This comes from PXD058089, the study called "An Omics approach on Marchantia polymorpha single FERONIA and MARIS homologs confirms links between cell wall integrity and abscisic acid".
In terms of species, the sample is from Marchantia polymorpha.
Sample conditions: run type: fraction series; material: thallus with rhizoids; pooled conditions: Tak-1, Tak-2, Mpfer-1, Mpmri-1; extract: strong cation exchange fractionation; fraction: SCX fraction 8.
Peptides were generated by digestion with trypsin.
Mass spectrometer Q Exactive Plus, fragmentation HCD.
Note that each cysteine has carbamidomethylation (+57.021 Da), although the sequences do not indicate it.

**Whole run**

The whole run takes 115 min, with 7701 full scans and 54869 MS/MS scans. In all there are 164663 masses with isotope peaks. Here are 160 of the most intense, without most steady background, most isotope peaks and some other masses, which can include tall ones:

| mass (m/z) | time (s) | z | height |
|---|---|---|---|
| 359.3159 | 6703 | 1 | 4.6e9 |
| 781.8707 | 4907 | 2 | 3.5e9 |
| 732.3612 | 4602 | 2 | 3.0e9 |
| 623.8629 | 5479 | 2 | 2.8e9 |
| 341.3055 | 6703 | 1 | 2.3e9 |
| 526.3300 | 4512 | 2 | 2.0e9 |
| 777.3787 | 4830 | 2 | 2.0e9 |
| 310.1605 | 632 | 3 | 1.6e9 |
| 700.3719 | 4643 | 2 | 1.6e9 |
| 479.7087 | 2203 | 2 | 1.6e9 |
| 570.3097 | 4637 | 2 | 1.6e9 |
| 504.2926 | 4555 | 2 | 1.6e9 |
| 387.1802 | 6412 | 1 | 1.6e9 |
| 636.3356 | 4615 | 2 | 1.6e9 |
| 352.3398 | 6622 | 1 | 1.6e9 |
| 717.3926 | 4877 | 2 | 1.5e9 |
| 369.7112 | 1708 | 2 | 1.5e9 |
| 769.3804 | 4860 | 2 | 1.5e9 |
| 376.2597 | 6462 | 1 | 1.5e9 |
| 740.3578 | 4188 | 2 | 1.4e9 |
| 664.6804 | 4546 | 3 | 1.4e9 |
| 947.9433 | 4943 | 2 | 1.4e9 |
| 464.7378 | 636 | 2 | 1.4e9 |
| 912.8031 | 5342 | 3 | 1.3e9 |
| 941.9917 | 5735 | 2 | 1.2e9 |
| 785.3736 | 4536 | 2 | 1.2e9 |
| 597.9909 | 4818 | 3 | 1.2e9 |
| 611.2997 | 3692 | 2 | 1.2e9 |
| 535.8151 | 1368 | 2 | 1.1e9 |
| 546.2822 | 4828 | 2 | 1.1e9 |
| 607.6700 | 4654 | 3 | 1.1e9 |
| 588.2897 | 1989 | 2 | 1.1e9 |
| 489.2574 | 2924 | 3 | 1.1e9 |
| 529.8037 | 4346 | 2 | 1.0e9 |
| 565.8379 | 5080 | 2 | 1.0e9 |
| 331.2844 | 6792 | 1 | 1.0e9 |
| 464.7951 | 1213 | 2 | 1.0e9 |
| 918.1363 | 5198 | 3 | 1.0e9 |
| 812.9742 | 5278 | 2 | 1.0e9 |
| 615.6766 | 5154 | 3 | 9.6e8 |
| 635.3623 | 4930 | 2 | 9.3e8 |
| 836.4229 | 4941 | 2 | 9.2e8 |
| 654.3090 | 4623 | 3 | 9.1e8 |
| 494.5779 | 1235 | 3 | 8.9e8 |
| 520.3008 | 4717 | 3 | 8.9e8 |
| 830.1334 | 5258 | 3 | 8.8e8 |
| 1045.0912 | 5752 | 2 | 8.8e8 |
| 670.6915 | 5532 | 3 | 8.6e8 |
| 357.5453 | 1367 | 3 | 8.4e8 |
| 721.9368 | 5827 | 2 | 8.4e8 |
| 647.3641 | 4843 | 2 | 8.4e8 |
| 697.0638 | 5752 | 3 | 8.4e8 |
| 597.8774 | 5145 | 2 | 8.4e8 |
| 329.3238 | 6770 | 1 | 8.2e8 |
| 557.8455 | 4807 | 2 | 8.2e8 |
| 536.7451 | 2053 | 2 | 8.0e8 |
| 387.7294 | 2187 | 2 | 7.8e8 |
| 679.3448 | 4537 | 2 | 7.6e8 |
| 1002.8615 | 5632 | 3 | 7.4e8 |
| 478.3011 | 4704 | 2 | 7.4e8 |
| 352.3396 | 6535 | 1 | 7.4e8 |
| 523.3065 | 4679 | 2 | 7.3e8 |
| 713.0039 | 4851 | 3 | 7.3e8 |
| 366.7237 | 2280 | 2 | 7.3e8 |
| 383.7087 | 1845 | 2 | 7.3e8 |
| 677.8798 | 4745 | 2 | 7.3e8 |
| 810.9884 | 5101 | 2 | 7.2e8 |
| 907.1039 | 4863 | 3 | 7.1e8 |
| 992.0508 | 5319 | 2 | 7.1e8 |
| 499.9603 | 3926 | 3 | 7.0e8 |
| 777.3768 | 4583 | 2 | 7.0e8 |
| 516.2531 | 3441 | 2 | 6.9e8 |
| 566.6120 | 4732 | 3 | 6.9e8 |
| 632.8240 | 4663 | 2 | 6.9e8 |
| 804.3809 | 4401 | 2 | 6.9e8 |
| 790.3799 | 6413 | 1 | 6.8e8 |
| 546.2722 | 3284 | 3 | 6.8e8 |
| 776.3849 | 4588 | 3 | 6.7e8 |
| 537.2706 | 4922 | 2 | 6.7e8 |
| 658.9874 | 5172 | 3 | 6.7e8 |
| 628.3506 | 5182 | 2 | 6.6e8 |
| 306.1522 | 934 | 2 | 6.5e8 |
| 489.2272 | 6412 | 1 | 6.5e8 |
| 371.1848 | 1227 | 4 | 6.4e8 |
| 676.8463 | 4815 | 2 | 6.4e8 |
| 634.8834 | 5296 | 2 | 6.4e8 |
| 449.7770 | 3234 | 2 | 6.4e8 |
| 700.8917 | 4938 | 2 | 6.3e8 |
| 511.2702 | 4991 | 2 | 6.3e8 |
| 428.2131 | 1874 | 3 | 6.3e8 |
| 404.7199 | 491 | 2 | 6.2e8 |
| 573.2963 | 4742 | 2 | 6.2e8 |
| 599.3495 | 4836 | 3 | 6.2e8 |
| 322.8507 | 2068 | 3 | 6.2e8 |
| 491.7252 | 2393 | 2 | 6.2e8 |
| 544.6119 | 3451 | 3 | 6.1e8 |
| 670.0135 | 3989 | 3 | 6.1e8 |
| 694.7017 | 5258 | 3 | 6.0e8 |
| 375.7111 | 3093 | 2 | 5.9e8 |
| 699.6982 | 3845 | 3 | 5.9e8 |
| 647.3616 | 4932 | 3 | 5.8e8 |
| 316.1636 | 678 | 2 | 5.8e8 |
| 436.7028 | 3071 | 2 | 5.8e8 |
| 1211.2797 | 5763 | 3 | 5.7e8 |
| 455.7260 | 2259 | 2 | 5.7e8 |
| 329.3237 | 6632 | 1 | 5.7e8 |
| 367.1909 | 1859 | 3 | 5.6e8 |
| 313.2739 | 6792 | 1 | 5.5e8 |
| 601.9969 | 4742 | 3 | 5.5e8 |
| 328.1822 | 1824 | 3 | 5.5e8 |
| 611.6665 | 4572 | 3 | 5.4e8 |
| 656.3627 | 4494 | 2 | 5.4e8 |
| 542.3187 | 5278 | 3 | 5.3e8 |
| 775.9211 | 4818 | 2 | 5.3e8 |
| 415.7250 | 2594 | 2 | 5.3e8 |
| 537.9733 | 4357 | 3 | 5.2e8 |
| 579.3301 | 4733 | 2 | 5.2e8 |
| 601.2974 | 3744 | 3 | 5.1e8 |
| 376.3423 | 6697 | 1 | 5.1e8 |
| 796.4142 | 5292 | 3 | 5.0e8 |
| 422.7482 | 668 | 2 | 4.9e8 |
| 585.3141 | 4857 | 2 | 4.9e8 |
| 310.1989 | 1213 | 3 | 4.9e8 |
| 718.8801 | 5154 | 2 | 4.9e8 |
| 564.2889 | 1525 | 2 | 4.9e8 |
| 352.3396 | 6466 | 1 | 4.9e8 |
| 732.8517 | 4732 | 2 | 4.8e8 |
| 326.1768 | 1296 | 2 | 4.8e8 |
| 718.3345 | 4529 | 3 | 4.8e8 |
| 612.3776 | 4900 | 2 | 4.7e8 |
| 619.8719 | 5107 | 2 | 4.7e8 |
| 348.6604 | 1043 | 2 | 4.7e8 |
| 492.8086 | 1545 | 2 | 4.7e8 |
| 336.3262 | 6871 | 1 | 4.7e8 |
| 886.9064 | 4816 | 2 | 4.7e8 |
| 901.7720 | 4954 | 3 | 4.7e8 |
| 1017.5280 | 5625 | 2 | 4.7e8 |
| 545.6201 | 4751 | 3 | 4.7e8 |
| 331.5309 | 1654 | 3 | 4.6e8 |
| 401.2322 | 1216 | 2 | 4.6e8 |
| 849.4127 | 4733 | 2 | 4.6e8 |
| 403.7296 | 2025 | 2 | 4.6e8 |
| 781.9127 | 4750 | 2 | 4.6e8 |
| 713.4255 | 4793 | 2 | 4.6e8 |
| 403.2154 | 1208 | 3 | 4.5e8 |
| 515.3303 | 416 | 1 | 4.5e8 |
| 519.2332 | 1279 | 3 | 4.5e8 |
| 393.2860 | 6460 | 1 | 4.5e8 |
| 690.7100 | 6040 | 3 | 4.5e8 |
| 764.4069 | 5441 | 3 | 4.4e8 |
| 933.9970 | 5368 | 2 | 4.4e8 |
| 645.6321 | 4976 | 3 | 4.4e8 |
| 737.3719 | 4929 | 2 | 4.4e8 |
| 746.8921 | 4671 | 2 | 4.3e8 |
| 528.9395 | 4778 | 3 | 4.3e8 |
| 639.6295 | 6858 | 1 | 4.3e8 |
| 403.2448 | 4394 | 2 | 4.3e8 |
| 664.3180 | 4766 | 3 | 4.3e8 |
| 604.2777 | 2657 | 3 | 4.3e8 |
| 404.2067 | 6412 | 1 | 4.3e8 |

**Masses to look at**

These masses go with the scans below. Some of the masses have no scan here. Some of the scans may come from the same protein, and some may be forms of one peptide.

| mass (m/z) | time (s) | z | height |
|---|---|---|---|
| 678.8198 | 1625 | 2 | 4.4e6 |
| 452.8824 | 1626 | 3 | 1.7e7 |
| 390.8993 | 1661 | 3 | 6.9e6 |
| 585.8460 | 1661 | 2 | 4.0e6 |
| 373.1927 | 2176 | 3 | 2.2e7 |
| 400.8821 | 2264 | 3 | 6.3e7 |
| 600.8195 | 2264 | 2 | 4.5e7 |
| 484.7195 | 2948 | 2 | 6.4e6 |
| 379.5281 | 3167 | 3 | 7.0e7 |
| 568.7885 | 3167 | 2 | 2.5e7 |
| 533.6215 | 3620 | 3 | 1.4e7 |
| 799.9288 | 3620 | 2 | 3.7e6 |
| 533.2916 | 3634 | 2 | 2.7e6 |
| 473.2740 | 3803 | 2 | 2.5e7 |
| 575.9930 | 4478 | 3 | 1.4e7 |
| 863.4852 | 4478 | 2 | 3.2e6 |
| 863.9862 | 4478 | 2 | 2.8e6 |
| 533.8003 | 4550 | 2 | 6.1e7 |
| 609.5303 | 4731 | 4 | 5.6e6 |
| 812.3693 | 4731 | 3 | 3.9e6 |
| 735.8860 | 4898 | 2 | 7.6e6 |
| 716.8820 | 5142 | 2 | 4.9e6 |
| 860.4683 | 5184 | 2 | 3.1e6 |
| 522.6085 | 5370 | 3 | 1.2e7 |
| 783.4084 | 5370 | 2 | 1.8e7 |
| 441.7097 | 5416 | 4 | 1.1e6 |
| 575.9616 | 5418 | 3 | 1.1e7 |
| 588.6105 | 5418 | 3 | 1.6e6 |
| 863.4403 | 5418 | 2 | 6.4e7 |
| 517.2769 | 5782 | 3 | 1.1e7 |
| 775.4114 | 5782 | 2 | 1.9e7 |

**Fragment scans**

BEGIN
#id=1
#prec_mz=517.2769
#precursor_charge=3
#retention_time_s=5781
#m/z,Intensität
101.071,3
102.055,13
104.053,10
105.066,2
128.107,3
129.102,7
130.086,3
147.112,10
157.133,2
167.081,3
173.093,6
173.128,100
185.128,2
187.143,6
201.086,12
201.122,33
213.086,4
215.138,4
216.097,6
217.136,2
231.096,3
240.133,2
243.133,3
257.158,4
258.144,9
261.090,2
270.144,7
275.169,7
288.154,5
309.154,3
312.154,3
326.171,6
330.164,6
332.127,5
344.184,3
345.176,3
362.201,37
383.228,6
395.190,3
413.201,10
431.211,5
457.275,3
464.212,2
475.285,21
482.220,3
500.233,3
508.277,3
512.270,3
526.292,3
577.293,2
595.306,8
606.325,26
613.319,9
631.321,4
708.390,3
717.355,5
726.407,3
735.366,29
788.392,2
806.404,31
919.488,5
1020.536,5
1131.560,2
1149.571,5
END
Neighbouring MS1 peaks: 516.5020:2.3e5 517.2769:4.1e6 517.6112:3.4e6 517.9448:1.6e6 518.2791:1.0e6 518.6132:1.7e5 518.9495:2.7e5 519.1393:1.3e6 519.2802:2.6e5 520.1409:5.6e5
Plausible peptides: {"SLSIETLAEMLSQK": "very strong, 99%"}
Protein: Peptidase C14 caspase domain-containing protein (AXG93_163s1010, A0A176VDT2)
Peak assignments: y1 147.112, y2 275.169, y3 362.201, y4 475.285, y5 606.325, y6 735.366, y7 806.404, y8 919.488, y9 1020.536, y10 1149.571, b2 201.122, b3 288.154, b6 631.321, y1-H2O 129.102, y1-NH3 130.086, y2-H2O 257.158, y2-NH3 258.144, y3-NH3 345.176, y3-NH3++ 173.093, y4-H2O 457.275, y6-H2O 717.355, y7-H2O 788.392, y7-NH3++ 395.190, y10-H2O 1131.560, b3-H2O 270.144, b4-H2O 383.228, b5-H2O 512.270, b6-H2O 613.319, a2 173.128, internal LA-CO 157.133, internal LA 185.128, internal TL-CO 187.143, internal AE 201.086, internal ET-H2O 213.086, internal TL 215.138, internal SQ 216.097, internal ET 231.096, internal IE 243.133, internal EM 261.090, internal SIE-H2O 312.154, internal SIE 330.164, internal AEM 332.127, internal SIET 431.211, Imm-Q 101.071, Imm-E 102.055, Imm-M 104.053

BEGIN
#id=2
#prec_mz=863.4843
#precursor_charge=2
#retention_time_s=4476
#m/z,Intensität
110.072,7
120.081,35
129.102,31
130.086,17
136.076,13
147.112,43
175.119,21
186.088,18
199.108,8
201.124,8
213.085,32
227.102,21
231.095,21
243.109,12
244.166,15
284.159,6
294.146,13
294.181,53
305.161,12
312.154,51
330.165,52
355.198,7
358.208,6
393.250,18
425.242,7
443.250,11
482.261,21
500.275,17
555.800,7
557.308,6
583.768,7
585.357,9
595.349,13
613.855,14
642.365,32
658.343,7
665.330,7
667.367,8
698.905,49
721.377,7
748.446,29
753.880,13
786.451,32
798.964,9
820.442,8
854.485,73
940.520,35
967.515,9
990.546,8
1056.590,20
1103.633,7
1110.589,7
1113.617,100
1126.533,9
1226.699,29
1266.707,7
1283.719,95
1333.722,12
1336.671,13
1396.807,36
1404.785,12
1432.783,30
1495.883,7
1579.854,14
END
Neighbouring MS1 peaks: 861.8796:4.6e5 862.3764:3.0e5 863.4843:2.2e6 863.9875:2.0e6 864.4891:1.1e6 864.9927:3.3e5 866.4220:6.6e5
Plausible peptides: {"ETVLGLGGGRPPAQVFK": "very strong, 99%"}
Protein: oligopeptidase A (MARPO_0137s0031, A0A2R6W735)
Peak assignments: y1 147.112, y2 294.181, y3 393.250, y7 786.451, y10 1056.590, y11 1113.617, y11++ 557.308, y12 1226.699, y12++ 613.855, y13 1283.719, y13++ 642.365, y14 1396.807, y14++ 698.905, y15 1495.883, y15++ 748.446, y16++ 798.964, b2 231.095, b3 330.165, b4 443.250, b5 500.275, b10 940.520, b14 1333.722, b14++ 667.367, b15 1432.783, b16 1579.854, y1-H2O 129.102, y1-NH3 130.086, y13-NH3 1266.707, b2-H2O 213.085, b3-H2O 312.154, b4-H2O 425.242, b5-H2O 482.261, b6-H2O 595.349, precursor-H2O++ 854.485, internal TV 201.124, Imm-F 120.081

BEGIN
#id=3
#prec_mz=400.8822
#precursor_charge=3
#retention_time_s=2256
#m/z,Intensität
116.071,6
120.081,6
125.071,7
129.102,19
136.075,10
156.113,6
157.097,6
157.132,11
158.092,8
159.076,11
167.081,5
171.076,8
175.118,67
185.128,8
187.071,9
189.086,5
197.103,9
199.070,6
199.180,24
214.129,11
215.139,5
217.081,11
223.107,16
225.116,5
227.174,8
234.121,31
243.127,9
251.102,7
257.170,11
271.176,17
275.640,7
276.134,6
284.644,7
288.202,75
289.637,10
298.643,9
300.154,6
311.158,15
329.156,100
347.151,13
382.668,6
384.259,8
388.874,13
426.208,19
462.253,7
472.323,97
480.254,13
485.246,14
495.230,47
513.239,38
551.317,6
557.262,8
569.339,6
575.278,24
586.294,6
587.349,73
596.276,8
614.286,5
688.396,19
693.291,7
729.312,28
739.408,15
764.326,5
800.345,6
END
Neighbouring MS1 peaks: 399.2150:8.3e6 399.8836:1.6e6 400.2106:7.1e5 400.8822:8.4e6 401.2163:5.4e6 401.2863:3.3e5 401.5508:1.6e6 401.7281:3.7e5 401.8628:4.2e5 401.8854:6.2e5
Plausible peptides: {"GRDPSTDALLR": "very strong, 99%"}
Protein: oligopeptidase A (MARPO_0137s0031, A0A2R6W735)
Peak assignments: y1 175.118, y2 288.202, y4 472.323, y5 587.349, y6 688.396, b2 214.129, b3 329.156, b4 426.208, b5 513.239, b6 614.286, b7 729.312, b8 800.345, y1-NH3 158.092, y2-NH3 271.176, y3-NH3 384.259, y5-H2O 569.339, b2-NH3 197.103, b5-H2O 495.230, b6-H2O 596.276, b6-H2O++ 298.643, a5 485.246, a6 586.294, internal AL-CO 157.132, internal DA-CO 159.076, internal ST-H2O 171.076, internal AL 185.128, internal DA 187.071, internal ST 189.086, internal TD-H2O 199.070, internal LL-CO 199.180, internal TD 217.081, internal LL 227.174, internal DAL 300.154

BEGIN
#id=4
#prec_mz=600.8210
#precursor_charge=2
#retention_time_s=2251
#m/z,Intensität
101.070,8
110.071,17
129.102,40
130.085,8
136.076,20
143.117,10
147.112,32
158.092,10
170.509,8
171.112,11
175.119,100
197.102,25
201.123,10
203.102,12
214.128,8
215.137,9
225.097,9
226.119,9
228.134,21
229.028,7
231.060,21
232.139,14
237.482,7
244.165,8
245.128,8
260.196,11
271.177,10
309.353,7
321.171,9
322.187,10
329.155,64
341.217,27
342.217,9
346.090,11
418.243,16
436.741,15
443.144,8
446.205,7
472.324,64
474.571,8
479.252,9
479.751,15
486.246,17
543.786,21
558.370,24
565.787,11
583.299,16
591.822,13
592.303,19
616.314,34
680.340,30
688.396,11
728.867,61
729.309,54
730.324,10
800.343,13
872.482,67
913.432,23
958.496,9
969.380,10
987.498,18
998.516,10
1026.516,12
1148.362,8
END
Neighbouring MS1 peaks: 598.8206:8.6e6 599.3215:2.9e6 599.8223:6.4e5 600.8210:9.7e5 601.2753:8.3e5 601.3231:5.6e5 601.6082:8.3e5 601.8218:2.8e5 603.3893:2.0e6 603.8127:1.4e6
Same neutral mass as scan 3, in a different charge state and at about the same time. Shared peaks include scan 3's b2, b3, b7, b8, y1, y4 and y6.
Plausible peptides: {"GRDPSTDALLR": "very strong, 99%"}
Protein: oligopeptidase A (MARPO_0137s0031, A0A2R6W735)
Peak assignments: y1 175.119, y4 472.324, y6 688.396, y8 872.482, y8++ 436.741, y9 987.498, b2 214.128, b3 329.155, b7 729.309, b8 800.343, b9 913.432, b10 1026.516, y1-NH3 158.092, y2-NH3 271.177, b2-NH3 197.102, a10 998.516, precursor-H2O++ 591.822, precursor-NH3++ 592.303

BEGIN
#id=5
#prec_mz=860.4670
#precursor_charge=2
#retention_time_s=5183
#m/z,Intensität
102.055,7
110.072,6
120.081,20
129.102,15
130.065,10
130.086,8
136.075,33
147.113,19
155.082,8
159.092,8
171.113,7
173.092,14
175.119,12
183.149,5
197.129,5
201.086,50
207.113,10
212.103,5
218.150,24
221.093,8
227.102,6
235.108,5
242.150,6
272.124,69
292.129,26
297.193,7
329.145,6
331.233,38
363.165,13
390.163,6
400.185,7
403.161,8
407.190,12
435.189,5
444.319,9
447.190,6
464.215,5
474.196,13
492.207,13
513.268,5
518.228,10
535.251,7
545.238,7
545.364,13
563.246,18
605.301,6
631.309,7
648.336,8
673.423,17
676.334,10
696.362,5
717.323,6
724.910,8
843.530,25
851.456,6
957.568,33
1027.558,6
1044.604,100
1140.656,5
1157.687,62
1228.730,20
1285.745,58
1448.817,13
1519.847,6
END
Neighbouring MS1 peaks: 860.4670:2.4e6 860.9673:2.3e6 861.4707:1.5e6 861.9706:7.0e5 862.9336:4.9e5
Plausible peptides: {"AEAYGALSNGIQTILAK": "very strong, 99%"}
Protein: Peptidase C14 caspase domain-containing protein (AXG93_163s1010, A0A176VDT2)
Peak assignments: y1 147.113, y2 218.150, y3 331.233, y4 444.319, y5 545.364, y6 673.423, y8 843.530, y9 957.568, y10 1044.604, y11 1157.687, y12 1228.730, y13 1285.745, y14 1448.817, y14++ 724.910, y15 1519.847, b2 201.086, b3 272.124, b4 435.189, b5 492.207, b6 563.246, b7 676.334, y1-H2O 129.102, y1-NH3 130.086, y11-NH3 1140.656, b5-H2O 474.196, b6-H2O 545.238, a2 173.092, a4 407.190, a5 464.215, a6 535.251, a7 648.336, precursor-H2O++ 851.456, internal GI 171.113, internal AY-CO 207.113, internal YG 221.093, internal AY 235.108, internal IQ 242.150, internal AYG 292.129, internal AYGA 363.165, Imm-E 102.055, Imm-Y 136.075

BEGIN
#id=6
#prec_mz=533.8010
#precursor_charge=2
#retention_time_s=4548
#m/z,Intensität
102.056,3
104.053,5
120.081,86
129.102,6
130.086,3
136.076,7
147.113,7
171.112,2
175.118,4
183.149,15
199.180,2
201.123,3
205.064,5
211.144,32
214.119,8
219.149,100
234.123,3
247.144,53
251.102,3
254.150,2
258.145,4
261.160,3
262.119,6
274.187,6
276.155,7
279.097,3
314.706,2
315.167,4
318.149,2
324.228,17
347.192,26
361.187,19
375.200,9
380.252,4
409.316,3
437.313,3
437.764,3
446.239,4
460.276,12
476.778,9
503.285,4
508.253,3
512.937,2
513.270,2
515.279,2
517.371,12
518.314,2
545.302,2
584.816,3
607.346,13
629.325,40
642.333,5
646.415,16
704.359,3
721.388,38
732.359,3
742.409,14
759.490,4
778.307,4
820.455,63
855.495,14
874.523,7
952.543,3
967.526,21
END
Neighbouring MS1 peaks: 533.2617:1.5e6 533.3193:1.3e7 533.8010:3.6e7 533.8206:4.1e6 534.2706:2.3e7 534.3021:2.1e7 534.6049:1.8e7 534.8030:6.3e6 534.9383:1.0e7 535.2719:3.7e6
Plausible peptides: {"VFVNFIAEK": "very strong, 99%"}
Protein: Peptidase C14 caspase domain-containing protein (AXG93_163s1010, A0A176VDT2)
Peak assignments: y1 147.113, y2 276.155, y3 347.192, y4 460.276, y5 607.346, y6 721.388, y7 820.455, y8 967.526, b2 247.144, y1-H2O 129.102, y1-NH3 130.086, y2-H2O 258.145, y6-NH3 704.359, a2 219.149, internal VN 214.119, internal NF-CO 234.123, internal FI 261.160, internal NF 262.119, internal FVN 361.187, internal NFI 375.200, internal NFIA 446.239, internal FVNF 508.253, Imm-E 102.056, Imm-F 120.081

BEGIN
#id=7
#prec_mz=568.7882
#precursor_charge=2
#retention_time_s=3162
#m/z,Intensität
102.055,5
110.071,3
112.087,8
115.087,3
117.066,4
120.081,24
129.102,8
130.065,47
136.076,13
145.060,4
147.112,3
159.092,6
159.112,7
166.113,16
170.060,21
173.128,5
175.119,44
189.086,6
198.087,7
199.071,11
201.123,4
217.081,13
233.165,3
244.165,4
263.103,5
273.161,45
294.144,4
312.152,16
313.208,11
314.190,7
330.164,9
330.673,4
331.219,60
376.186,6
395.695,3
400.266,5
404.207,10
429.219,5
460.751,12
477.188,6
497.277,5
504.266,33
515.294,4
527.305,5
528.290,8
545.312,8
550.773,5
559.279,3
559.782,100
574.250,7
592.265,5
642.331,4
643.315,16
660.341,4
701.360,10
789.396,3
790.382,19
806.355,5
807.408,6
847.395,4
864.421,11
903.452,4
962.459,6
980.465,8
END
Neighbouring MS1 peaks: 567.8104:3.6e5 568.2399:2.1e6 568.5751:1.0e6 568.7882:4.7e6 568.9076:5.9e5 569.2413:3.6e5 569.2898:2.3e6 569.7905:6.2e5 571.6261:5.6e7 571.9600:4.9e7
Plausible peptides: {"ESLFDVDRR": "very strong, 99%"}
Protein: oligopeptidase A (MARPO_0137s0031, A0A2R6W735)
Peak assignments: y1 175.119, y2 331.219, y4 545.312, y4++ 273.161, y5 660.341, y5++ 330.673, y6 807.408, y6++ 404.207, y7++ 460.751, y8++ 504.266, b2 217.081, b3 330.164, b5 592.265, b7 806.355, b8 962.459, y2-H2O 313.208, y2-NH3 314.190, y3-NH3 429.219, y4-H2O 527.305, y4-NH3 528.290, y5-H2O 642.331, y5-NH3 643.315, y6-H2O 789.396, y6-NH3 790.382, y6-NH3++ 395.695, b2-H2O 199.071, b3-H2O 312.152, b5-H2O 574.250, a1 102.055, a2 189.086, precursor-H2O++ 559.782, internal SL-CO 173.128, internal SL 201.123, internal FD 263.103, internal LFD 376.186, Imm-R-NH3 112.087, Imm-F 120.081

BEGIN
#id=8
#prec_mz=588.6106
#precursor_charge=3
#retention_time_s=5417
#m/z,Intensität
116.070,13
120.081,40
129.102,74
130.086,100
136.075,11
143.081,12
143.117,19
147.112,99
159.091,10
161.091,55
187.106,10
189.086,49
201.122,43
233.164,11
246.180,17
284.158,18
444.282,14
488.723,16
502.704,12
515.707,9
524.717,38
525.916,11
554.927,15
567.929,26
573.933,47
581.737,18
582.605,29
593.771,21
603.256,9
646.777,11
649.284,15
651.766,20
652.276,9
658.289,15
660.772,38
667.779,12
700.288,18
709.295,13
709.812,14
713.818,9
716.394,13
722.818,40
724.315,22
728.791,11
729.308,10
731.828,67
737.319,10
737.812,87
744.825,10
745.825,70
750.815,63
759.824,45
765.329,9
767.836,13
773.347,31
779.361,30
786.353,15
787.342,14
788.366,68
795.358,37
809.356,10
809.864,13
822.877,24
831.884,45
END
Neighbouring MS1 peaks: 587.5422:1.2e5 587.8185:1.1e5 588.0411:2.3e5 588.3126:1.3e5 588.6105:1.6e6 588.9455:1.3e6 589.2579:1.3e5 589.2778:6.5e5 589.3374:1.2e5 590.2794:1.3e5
Plausible peptides: {"TSLFELFGDNASPTVK with a calcium ion in place of two protons (+37.947 Da) (unlocalised)": "strong, 90%"}
Protein: Peptidase C14 caspase domain-containing protein (AXG93_163s1010, A0A176VDT2)
Peak assignments: y1 147.112, y2 246.180, y4 444.282, y7 716.394, y11++ 593.771, y12++ 658.289, y13++ 731.828, y14++ 788.366, y14+++ 525.916, y15++ 831.884, y15+++ 554.927, b2 189.086, y1-H2O 129.102, y1-NH3 130.086, y12-H2O++ 649.284, y13-H2O++ 722.818, y14-H2O++ 779.361, y15-H2O++ 822.877, b3-H2O 284.158, a2 161.091, precursor-H2O+++ 582.605, internal SL 201.122, Imm-F 120.081

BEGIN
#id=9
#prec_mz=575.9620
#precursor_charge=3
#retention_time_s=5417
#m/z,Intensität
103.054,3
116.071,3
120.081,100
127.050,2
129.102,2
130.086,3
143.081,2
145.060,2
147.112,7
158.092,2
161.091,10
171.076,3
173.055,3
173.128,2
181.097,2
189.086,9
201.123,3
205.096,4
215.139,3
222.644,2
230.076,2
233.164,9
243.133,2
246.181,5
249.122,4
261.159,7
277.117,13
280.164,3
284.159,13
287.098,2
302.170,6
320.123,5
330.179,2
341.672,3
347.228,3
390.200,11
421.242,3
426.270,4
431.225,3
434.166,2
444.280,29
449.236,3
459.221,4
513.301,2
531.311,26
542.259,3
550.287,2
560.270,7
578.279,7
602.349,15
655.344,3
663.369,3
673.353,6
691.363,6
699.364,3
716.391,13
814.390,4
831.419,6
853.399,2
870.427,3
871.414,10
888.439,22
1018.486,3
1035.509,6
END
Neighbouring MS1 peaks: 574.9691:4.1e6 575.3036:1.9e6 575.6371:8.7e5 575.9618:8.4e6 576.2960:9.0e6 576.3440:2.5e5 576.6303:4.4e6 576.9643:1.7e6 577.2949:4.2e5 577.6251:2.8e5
Against scan 8, the neutral mass is about 37.95 Da lighter. Shared peaks include scan 8's b2, y1, y2, y4 and y7.
Plausible peptides: {"TSLFELFGDNASPTVK": "very strong, 99%"}
Protein: Peptidase C14 caspase domain-containing protein (AXG93_163s1010, A0A176VDT2)
Peak assignments: y1 147.112, y2 246.181, y3 347.228, y4 444.280, y4++ 222.644, y5 531.311, y6 602.349, y7 716.391, y8 831.419, y9 888.439, y10 1035.509, b2 189.086, b3 302.170, b4 449.236, b5 578.279, b6 691.363, y1-H2O 129.102, y1-NH3 130.086, y4-H2O 426.270, y5-H2O 513.301, y7-NH3 699.364, y8-NH3 814.390, y9-H2O 870.427, y9-NH3 871.414, y10-NH3 1018.486, b2-H2O 171.076, b3-H2O 284.159, b4-H2O 431.225, b5-H2O 560.270, b6-H2O 673.353, a2 161.091, a4 421.242, a5 550.287, a6 663.369, internal GD-CO 145.060, internal GD 173.055, internal SL-CO 173.128, internal SL 201.123, internal FG 205.096, internal EL-CO 215.139, internal DN 230.076, internal LF-CO 233.164, internal EL 243.133, internal FE-CO 249.122, internal LF 261.159, internal FE 277.117, internal GDN 287.098, internal FGD 320.123, internal LFE 390.200, internal FGDN 434.166, Imm-F 120.081

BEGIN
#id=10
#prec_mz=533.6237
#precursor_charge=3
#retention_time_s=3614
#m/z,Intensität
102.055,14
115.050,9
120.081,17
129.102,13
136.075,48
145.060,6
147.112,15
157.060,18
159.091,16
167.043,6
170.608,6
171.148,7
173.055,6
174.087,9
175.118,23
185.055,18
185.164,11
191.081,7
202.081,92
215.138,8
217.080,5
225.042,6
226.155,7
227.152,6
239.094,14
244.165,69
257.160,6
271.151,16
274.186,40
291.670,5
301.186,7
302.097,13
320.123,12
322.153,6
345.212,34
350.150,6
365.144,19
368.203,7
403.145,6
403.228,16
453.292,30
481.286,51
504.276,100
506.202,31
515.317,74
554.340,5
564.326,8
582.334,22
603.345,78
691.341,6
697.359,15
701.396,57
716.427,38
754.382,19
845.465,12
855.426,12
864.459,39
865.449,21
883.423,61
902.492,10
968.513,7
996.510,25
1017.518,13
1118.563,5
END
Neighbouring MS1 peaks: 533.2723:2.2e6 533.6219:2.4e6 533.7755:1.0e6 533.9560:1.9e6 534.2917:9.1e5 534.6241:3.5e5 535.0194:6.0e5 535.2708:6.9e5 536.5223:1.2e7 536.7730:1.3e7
Plausible peptides: {"RGGPITN(deam)GELVTEVR": "very strong, 99%"}
Protein: Peptidase C14 caspase domain-containing protein (AXG93_163s1010, A0A176VDT2)
Peak assignments: y1 175.118, y2 274.186, y3 403.228, y4 504.276, y5 603.345, y6 716.427, y7 845.465, y8 902.492, y9 1017.518, y10 1118.563, b3 271.151, b4 368.203, b5 481.286, b6 582.334, b6++ 291.670, b7 697.359, b8 754.382, b9 883.423, b10 996.510, y2-NH3 257.160, b6-H2O 564.326, a5 453.292, a6 554.340, a9 855.426, a10 968.513, internal GG 115.050, internal N(deam)G-CO 145.060, internal N(deam)G 173.055, internal IT 215.138, internal TN(deam) 217.080, internal N(deam)GE 302.097, internal TN(deam)GE 403.145, Imm-E 102.055

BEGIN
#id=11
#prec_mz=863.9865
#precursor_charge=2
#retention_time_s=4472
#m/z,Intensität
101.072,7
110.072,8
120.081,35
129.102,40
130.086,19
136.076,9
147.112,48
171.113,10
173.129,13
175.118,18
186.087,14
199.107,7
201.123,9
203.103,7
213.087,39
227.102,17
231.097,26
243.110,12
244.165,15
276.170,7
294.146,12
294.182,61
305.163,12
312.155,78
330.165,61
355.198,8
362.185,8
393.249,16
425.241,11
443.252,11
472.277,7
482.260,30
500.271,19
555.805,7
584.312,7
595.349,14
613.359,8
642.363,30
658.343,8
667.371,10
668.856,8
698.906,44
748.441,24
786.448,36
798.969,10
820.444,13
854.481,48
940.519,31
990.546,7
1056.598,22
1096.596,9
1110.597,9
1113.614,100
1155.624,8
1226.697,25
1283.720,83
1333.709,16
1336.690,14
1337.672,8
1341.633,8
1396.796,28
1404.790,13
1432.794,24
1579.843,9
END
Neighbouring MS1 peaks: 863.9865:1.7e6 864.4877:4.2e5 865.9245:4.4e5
Plausible peptides: {"ETVLGLGGGRPPAQVFK picked at isotope +1": "very strong, 99%"}
Protein: oligopeptidase A (MARPO_0137s0031, A0A2R6W735)
Peak assignments: y1 147.112, y2 294.182, y3 393.249, y7 786.448, y10 1056.598, y11 1113.614, y12 1226.697, y13 1283.720, y13++ 642.363, y14 1396.796, y14++ 698.906, y15++ 748.441, y16++ 798.969, b2 231.097, b3 330.165, b4 443.252, b5 500.271, b6 613.359, b10 940.519, b14 1333.709, b14++ 667.371, b15 1432.794, b16 1579.843, y1-H2O 129.102, y1-NH3 130.086, y2-H2O 276.170, y11-NH3 1096.596, b2-H2O 213.087, b3-H2O 312.155, b4-H2O 425.241, b5-H2O 482.260, b6-H2O 595.349, a2 203.103, a5 472.277, a15 1404.790, precursor-H2O++ 854.481, internal LG 171.113, internal TV-CO 173.129, internal TV 201.123, Imm-Q 101.072, Imm-F 120.081

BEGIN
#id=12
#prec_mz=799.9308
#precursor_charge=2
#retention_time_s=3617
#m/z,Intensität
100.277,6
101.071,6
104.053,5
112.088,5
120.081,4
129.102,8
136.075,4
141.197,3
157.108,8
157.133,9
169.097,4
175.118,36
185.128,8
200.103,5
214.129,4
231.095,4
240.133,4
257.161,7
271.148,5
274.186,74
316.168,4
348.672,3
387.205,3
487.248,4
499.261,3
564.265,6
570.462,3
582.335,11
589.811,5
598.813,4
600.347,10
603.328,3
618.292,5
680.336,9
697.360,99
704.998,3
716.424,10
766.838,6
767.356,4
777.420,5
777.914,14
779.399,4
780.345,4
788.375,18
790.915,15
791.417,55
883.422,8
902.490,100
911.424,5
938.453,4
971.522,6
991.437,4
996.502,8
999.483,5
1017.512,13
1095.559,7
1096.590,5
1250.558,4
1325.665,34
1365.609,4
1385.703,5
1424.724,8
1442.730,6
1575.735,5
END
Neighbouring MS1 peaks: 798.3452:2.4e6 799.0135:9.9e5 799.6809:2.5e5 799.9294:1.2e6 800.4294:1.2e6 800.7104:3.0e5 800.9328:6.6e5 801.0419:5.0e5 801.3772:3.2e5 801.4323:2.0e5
The same neutral mass as scan 10, in a different charge state and at about the same time. The peaks in common include that scan's b7, b9, b10, y1, y2, y6, y8 and y9.
Plausible peptides: {"RGGPITN(deam)GELVTEVR": "very strong, 99%"}
Protein: Peptidase C14 caspase domain-containing protein (AXG93_163s1010, A0A176VDT2)
Peak assignments: y1 175.118, y2 274.186, y6 716.424, y8 902.490, y9 1017.512, y13 1385.703, y14 1442.730, b2 214.129, b3 271.148, b6 582.335, b7 697.360, b9 883.422, b10 996.502, b11 1095.559, b12++ 598.813, b13 1325.665, b14 1424.724, y1-H2O 157.108, y2-NH3 257.161, y4-NH3 487.248, b7-NH3 680.336, b12-H2O++ 589.811, precursor-H2O++ 790.915, precursor-NH3++ 791.417, internal TE 231.095, Imm-R-NH3 112.088

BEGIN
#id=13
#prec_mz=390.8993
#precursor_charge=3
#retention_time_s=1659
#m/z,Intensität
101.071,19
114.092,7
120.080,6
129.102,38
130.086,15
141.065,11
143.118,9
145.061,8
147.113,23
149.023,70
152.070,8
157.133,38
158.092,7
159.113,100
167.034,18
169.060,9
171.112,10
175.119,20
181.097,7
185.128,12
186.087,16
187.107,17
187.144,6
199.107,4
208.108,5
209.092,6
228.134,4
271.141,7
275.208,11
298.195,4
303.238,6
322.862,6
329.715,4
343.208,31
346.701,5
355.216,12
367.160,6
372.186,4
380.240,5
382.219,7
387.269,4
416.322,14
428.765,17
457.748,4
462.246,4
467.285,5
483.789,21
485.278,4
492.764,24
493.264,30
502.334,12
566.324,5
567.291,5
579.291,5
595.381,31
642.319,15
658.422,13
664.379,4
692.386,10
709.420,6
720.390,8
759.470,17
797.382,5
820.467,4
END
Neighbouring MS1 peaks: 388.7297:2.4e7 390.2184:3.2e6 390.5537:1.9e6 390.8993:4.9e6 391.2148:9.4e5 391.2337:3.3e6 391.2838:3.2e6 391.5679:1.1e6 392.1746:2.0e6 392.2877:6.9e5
Plausible peptides: {"SVQPTGVNIKK": "very strong, 99%"}
Protein: Peptidase C14 caspase domain-containing protein (AXG93_163s1010, A0A176VDT2)
Peak assignments: y1 147.113, y2 275.208, y4 502.334, y6 658.422, y6++ 329.715, y7 759.470, y7++ 380.240, y8++ 428.765, b2 187.107, y1-H2O 129.102, y1-NH3 130.086, y9-H2O++ 483.789, a2 159.113, internal GVN 271.141, internal TGVN 372.186, Imm-Q 101.071

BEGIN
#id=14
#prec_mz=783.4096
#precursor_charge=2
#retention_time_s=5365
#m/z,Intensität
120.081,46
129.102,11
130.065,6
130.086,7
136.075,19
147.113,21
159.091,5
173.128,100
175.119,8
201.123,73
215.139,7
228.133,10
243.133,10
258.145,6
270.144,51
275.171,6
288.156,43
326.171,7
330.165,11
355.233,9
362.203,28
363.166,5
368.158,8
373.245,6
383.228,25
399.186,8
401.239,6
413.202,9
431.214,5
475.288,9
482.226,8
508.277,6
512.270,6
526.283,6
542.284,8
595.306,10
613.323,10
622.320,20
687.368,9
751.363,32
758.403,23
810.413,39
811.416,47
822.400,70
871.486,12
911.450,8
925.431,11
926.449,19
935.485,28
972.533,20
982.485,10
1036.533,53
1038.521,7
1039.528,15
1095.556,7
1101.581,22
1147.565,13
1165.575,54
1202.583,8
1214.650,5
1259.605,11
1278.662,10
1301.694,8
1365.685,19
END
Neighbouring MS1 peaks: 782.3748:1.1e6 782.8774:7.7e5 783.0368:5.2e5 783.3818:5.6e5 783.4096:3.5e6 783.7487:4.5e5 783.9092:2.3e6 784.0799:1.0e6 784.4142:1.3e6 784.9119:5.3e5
Against scan 1, this peptide measures about 16.00 Da heavier. Shared peaks include that scan's b2, b3, y1, y2, y3 and y4. Shifted by that mass: scan 1's y5 to 622.320, y6 to 751.363, y7 to 822.400, y8 to 935.485, y9 to 1036.533.
Plausible peptides: {"SLSIETLAEM(ox)LSQK": "very strong, 99%"}
Protein: Peptidase C14 caspase domain-containing protein (AXG93_163s1010, A0A176VDT2)
Peak assignments: y1 147.113, y2 275.171, y3 362.203, y4 475.288, y5 622.320, y6 751.363, y7 822.400, y8 935.485, y9 1036.533, y10 1165.575, y11 1278.662, y12 1365.685, b2 201.123, b3 288.156, b4 401.239, y1-H2O 129.102, y1-NH3 130.086, y2-NH3 258.145, y6-CH4SO 687.368, y7-CH4SO 758.403, y8-CH4SO 871.486, y9-CH4SO 972.533, y10-CH4SO 1101.581, y10-H2O 1147.565, y12-CH4SO 1301.694, b3-H2O 270.144, b4-H2O 383.228, b5-H2O 512.270, b6-H2O 613.323, a2 173.128, a4 373.245, internal TL 215.139, internal IE 243.133, internal SIE 330.165, internal SIET 431.214

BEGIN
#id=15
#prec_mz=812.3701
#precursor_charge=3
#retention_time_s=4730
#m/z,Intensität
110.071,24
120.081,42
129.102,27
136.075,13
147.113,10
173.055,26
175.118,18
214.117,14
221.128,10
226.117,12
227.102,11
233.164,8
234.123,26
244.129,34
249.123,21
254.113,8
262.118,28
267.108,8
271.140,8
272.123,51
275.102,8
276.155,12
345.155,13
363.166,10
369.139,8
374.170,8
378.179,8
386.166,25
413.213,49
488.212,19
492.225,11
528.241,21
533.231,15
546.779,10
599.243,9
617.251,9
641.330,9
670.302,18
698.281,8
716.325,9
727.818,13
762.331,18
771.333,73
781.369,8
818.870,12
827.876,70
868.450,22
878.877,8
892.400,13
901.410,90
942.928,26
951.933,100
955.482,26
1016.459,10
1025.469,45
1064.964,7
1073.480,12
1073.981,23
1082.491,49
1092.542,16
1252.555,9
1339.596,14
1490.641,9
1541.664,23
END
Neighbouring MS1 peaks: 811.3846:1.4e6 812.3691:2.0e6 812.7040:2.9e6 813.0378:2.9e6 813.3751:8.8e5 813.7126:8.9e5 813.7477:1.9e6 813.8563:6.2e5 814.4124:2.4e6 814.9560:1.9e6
Plausible peptides: {"DGVNFTFISDSCHSGGLIDHEK": "very strong, 99%"}
Protein: Peptidase C14 caspase domain-containing protein (AXG93_163s1010, A0A176VDT2)
Peak assignments: y1 147.113, y2 276.155, y3 413.213, y4 528.241, y5 641.330, y8 868.450, y9 955.482, y10 1092.542, y10++ 546.779, y12 1339.596, y12++ 670.302, y13++ 727.818, y14 1541.664, y14++ 771.333, y15++ 827.876, y16++ 901.410, y17++ 951.933, y18++ 1025.469, y19++ 1082.491, b2 173.055, b3 272.123, b4 386.166, b5 533.231, y1-H2O 129.102, y14-H2O++ 762.331, y15-H2O++ 818.870, y16-H2O++ 892.400, y17-H2O++ 942.928, y18-H2O++ 1016.459, y19-H2O++ 1073.480, y19-NH3++ 1073.981, b3-H2O 254.113, b4-NH3 369.139, b6-NH3 617.251, a3 244.129, internal VN 214.117, internal FT-CO 221.128, internal NF-CO 234.123, internal FT 249.123, internal NF 262.118, internal HE 267.108, internal GVN 271.140, internal NFT-H2O 345.155, internal NFT 363.166, Imm-H 110.071, Imm-F 120.081

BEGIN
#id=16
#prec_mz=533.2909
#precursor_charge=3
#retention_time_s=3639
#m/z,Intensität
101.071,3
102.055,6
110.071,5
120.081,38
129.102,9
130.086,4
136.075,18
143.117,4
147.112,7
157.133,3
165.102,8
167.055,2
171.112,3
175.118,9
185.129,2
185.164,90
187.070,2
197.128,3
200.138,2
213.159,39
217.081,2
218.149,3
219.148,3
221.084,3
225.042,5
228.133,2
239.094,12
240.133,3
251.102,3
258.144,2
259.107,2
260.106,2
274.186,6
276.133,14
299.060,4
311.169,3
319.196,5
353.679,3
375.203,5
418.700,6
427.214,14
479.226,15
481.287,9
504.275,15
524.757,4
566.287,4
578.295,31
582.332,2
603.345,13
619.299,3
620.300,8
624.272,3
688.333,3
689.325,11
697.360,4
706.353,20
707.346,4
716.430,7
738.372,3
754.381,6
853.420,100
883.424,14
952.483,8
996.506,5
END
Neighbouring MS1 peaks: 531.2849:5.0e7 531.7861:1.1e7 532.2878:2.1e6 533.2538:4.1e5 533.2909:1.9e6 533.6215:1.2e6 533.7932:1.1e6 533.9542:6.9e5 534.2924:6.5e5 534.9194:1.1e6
Relative to scan 12, the neutral mass is about 1.00 Da lighter. Recurring here: that scan's b6, y1, y2 and y6.
Plausible peptides: {"RGGPITNGELVTEVR": "moderate, 75%"}
Protein: Peptidase C14 caspase domain-containing protein (AXG93_163s1010, A0A176VDT2), if the peptide is right
Peak assignments: y1 175.118, y2 274.186, y4 504.275, y5 603.345, y6 716.430, b5 481.287, b6 582.332, Imm-E 102.055

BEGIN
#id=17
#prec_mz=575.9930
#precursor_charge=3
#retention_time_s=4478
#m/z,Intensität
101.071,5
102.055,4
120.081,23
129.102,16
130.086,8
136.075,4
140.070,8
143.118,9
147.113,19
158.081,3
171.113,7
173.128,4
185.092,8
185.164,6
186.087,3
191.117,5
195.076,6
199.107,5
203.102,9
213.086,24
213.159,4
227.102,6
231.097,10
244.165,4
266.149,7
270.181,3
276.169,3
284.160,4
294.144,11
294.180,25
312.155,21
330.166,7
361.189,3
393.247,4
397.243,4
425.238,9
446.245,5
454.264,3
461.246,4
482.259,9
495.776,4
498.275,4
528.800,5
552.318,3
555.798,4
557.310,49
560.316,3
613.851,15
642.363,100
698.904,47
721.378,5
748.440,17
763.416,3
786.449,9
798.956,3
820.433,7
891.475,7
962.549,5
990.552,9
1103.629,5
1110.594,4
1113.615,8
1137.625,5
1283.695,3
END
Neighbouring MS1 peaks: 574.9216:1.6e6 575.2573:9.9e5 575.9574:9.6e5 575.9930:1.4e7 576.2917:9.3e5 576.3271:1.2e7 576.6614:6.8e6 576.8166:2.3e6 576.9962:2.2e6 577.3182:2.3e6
The same neutral mass as scan 2, at another charge and at about the same time. The peaks in common include scan 2's y7, y11, y11++, y12++, y13++, y14++, y15++ and y16++.
Plausible peptides: {"ETVLGLGGGRPPAQVFK": "very strong, 99%"}
Protein: oligopeptidase A (MARPO_0137s0031, A0A2R6W735)
Peak assignments: y1 147.113, y2 294.180, y3 393.247, y7 786.449, y10++ 528.800, y11 1113.615, y11++ 557.310, y12++ 613.851, y13++ 642.363, y14++ 698.904, y15++ 748.440, y16++ 798.956, b2 231.097, b3 330.166, y1-H2O 129.102, y1-NH3 130.086, y2-H2O 276.169, b2-H2O 213.086, b3-H2O 312.155, b4-H2O 425.238, b5-H2O 482.259, a1 102.055, a2 203.102, internal LG-CO 143.118, internal LG 171.113, internal VL-CO 185.164, internal VL 213.159, internal PPA 266.149, internal VLG 270.181, Imm-Q 101.071, Imm-F 120.081

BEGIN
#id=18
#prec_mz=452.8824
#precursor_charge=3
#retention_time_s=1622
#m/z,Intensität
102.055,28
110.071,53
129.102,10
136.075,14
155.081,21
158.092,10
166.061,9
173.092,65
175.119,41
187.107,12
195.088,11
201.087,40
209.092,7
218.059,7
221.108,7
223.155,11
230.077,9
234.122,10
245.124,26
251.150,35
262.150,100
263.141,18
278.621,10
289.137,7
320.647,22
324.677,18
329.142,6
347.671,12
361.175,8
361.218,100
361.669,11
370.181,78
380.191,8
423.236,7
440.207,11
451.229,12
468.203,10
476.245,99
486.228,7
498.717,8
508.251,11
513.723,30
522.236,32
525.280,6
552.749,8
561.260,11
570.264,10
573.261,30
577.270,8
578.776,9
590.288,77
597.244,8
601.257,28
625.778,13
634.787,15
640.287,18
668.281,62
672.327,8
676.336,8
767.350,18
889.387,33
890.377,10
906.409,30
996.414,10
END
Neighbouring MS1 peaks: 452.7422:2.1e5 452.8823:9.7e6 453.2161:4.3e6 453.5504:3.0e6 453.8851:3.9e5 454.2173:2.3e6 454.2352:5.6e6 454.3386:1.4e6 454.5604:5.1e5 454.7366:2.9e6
Plausible peptides: {"AELHGCVNDVSR": "very strong, 99%"}
Protein: Peptidase C14 caspase domain-containing protein (AXG93_163s1010, A0A176VDT2)
Peak assignments: y1 175.119, y2 262.150, y3 361.218, y4 476.245, y5 590.288, y8 906.409, y9++ 522.236, y10++ 578.776, b2 201.087, b4 451.229, b5 508.251, b6 668.281, b7 767.350, b9 996.414, b9++ 498.717, y1-NH3 158.092, y2-NH3 245.124, y5-NH3 573.261, y6-NH3 672.327, y8-NH3 889.387, y9-NH3++ 513.723, y10-NH3++ 570.264, y11-NH3++ 634.787, a2 173.092, a4 423.236, a6 640.287, internal VS 187.107, internal HG 195.088, internal GC 218.059, internal LH-CO 223.155, internal ND 230.077, internal LH 251.150, internal VND 329.142, internal ELH 380.191, internal LHGC 468.203, Imm-E 102.055, Imm-H 110.071

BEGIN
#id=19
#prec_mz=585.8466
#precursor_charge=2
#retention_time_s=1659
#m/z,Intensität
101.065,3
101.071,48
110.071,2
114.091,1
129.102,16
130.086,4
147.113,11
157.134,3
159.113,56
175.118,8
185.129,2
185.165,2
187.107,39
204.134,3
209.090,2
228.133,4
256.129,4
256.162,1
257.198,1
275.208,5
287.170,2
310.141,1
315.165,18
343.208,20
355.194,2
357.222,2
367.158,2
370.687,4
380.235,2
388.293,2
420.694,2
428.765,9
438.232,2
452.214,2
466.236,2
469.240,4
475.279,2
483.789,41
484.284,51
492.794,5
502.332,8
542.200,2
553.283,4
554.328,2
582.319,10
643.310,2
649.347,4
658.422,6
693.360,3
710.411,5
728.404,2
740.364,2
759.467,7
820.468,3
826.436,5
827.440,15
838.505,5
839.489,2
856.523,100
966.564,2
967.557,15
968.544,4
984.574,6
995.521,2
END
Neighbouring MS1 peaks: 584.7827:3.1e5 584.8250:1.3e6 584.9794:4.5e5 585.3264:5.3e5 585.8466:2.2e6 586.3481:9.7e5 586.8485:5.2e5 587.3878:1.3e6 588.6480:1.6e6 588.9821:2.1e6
Same neutral mass as scan 13, in a different charge state and at about the same time. Recurring here: that scan's b2, y1, y2, y4, y6, y7, y7++ and y8++.
Plausible peptides: {"SVQPTGVNIKK": "very strong, 99%"}
Protein: Peptidase C14 caspase domain-containing protein (AXG93_163s1010, A0A176VDT2)
Peak assignments: y1 147.113, y2 275.208, y3 388.293, y4 502.332, y6 658.422, y7 759.467, y7++ 380.235, y8 856.523, y8++ 428.765, y9 984.574, y9++ 492.794, b2 187.107, b3 315.165, y1-H2O 129.102, y1-NH3 130.086, y2-H2O 257.198, y8-H2O 838.505, y8-NH3 839.489, y9-H2O 966.564, y9-NH3 967.557, y9-H2O++ 483.789, y9-NH3++ 484.284, a2 159.113, a3 287.170, internal VQ 228.133, internal PTG 256.129, internal PTGV 355.194, internal PTGVN 469.240, internal PTGVNI 582.319, Imm-Q 101.071

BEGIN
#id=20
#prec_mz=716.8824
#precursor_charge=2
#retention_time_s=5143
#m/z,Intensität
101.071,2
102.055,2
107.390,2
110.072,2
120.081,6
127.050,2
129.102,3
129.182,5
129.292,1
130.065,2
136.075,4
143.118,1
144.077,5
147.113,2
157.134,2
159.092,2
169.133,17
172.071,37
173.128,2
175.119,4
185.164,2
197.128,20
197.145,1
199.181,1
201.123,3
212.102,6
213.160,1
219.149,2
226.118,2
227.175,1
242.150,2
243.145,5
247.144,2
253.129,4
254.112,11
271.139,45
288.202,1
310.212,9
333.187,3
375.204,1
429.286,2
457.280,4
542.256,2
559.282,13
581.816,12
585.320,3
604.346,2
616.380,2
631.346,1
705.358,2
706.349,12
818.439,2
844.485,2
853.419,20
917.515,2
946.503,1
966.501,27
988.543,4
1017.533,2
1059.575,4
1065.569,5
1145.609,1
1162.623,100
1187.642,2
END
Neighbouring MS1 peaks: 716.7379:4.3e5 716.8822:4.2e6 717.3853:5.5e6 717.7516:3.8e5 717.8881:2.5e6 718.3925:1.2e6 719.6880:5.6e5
Plausible peptides: {"NGVPVLFFPEGTR": "very strong, 99%"}
Protein: 1-acyl-sn-glycerol-3-phosphate acyltransferase (AXG93_203s1040, A0A176VIR7)
Peak assignments: y1 175.119, y3 333.187, y5 559.282, y6 706.349, y7 853.419, y8 966.501, y9 1065.569, y10 1162.623, y10++ 581.816, y11++ 631.346, b2 172.071, b3 271.139, y5-NH3 542.256, b3-H2O 253.129, b3-NH3 254.112, a2 144.077, a3 243.145, internal VP-CO 169.133, internal VL-CO 185.164, internal VP 197.128, internal VL 213.160, internal PVL 310.212, internal PVLF 457.280, internal PVLFF 604.346, Imm-E 102.055, Imm-F 120.081

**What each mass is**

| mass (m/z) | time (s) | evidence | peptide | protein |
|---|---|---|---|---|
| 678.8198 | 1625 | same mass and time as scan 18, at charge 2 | AELHGCVNDVSR | Peptidase C14 caspase domain-containing protein (A0A176VDT2) |
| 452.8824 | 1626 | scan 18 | AELHGCVNDVSR | Peptidase C14 caspase domain-containing protein (A0A176VDT2) |
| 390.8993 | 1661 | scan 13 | SVQPTGVNIKK | Peptidase C14 caspase domain-containing protein (A0A176VDT2) |
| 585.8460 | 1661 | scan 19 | SVQPTGVNIKK | Peptidase C14 caspase domain-containing protein (A0A176VDT2) |
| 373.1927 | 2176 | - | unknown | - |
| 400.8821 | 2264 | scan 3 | GRDPSTDALLR | oligopeptidase A (A0A2R6W735) |
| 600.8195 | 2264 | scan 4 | GRDPSTDALLR | oligopeptidase A (A0A2R6W735) |
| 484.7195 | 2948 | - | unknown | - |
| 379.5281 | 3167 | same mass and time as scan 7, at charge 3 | ESLFDVDRR | oligopeptidase A (A0A2R6W735) |
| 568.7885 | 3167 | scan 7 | ESLFDVDRR | oligopeptidase A (A0A2R6W735) |
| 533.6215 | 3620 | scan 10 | RGGPITN(deam)GELVTEVR | Peptidase C14 caspase domain-containing protein (A0A176VDT2) |
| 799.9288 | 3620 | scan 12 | RGGPITN(deam)GELVTEVR | Peptidase C14 caspase domain-containing protein (A0A176VDT2) |
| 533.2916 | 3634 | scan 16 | RGGPITNGELVTEVR (uncertain) | Peptidase C14 caspase domain-containing protein (A0A176VDT2), if the peptide is right |
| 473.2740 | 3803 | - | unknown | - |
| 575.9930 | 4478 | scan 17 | ETVLGLGGGRPPAQVFK | oligopeptidase A (A0A2R6W735) |
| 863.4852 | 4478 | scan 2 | ETVLGLGGGRPPAQVFK | oligopeptidase A (A0A2R6W735) |
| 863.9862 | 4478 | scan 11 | ETVLGLGGGRPPAQVFK picked at isotope +1 | oligopeptidase A (A0A2R6W735) |
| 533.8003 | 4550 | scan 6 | VFVNFIAEK | Peptidase C14 caspase domain-containing protein (A0A176VDT2) |
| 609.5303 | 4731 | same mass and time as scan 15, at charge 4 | DGVNFTFISDSCHSGGLIDHEK | Peptidase C14 caspase domain-containing protein (A0A176VDT2) |
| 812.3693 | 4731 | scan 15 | DGVNFTFISDSCHSGGLIDHEK | Peptidase C14 caspase domain-containing protein (A0A176VDT2) |
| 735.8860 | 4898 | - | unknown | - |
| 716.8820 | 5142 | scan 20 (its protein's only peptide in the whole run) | NGVPVLFFPEGTR | 1-acyl-sn-glycerol-3-phosphate acyltransferase (A0A176VIR7) (rests on one peptide) |
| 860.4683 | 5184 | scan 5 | AEAYGALSNGIQTILAK | Peptidase C14 caspase domain-containing protein (A0A176VDT2) |
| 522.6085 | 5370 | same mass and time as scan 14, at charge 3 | SLSIETLAEM(ox)LSQK | Peptidase C14 caspase domain-containing protein (A0A176VDT2) |
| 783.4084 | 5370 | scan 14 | SLSIETLAEM(ox)LSQK | Peptidase C14 caspase domain-containing protein (A0A176VDT2) |
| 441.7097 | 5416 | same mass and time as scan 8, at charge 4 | TSLFELFGDNASPTVK plus a calcium ion in place of two protons (+37.947 Da), site not determined | Peptidase C14 caspase domain-containing protein (A0A176VDT2) |
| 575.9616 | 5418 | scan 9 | TSLFELFGDNASPTVK | Peptidase C14 caspase domain-containing protein (A0A176VDT2) |
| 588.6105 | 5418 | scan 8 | TSLFELFGDNASPTVK, carrying a calcium ion in place of two protons (+37.947 Da) at an undetermined site | Peptidase C14 caspase domain-containing protein (A0A176VDT2) |
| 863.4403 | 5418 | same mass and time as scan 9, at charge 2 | TSLFELFGDNASPTVK | Peptidase C14 caspase domain-containing protein (A0A176VDT2) |
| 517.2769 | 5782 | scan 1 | SLSIETLAEMLSQK | Peptidase C14 caspase domain-containing protein (A0A176VDT2) |
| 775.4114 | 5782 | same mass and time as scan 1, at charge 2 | SLSIETLAEMLSQK | Peptidase C14 caspase domain-containing protein (A0A176VDT2) |

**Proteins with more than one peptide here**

- Scans 1, 5, 6, 8, 9, 10, 12, 13, 14, 15, 18 and 19: 8 peptides of Peptidase C14 caspase domain-containing protein (AXG93_163s1010, A0A176VDT2). These scans cover residues 17-28, 54-64, 128-149, 220-233, 245-269 and 367-398 of its 451 residues. Scan 16 may belong here too.
- Scans 2, 3, 4, 7, 11 and 17: 3 peptides of oligopeptidase A (MARPO_0137s0031, A0A2R6W735). These scans cover residues 715-723, 792-808 and 812-822 of its 832 residues.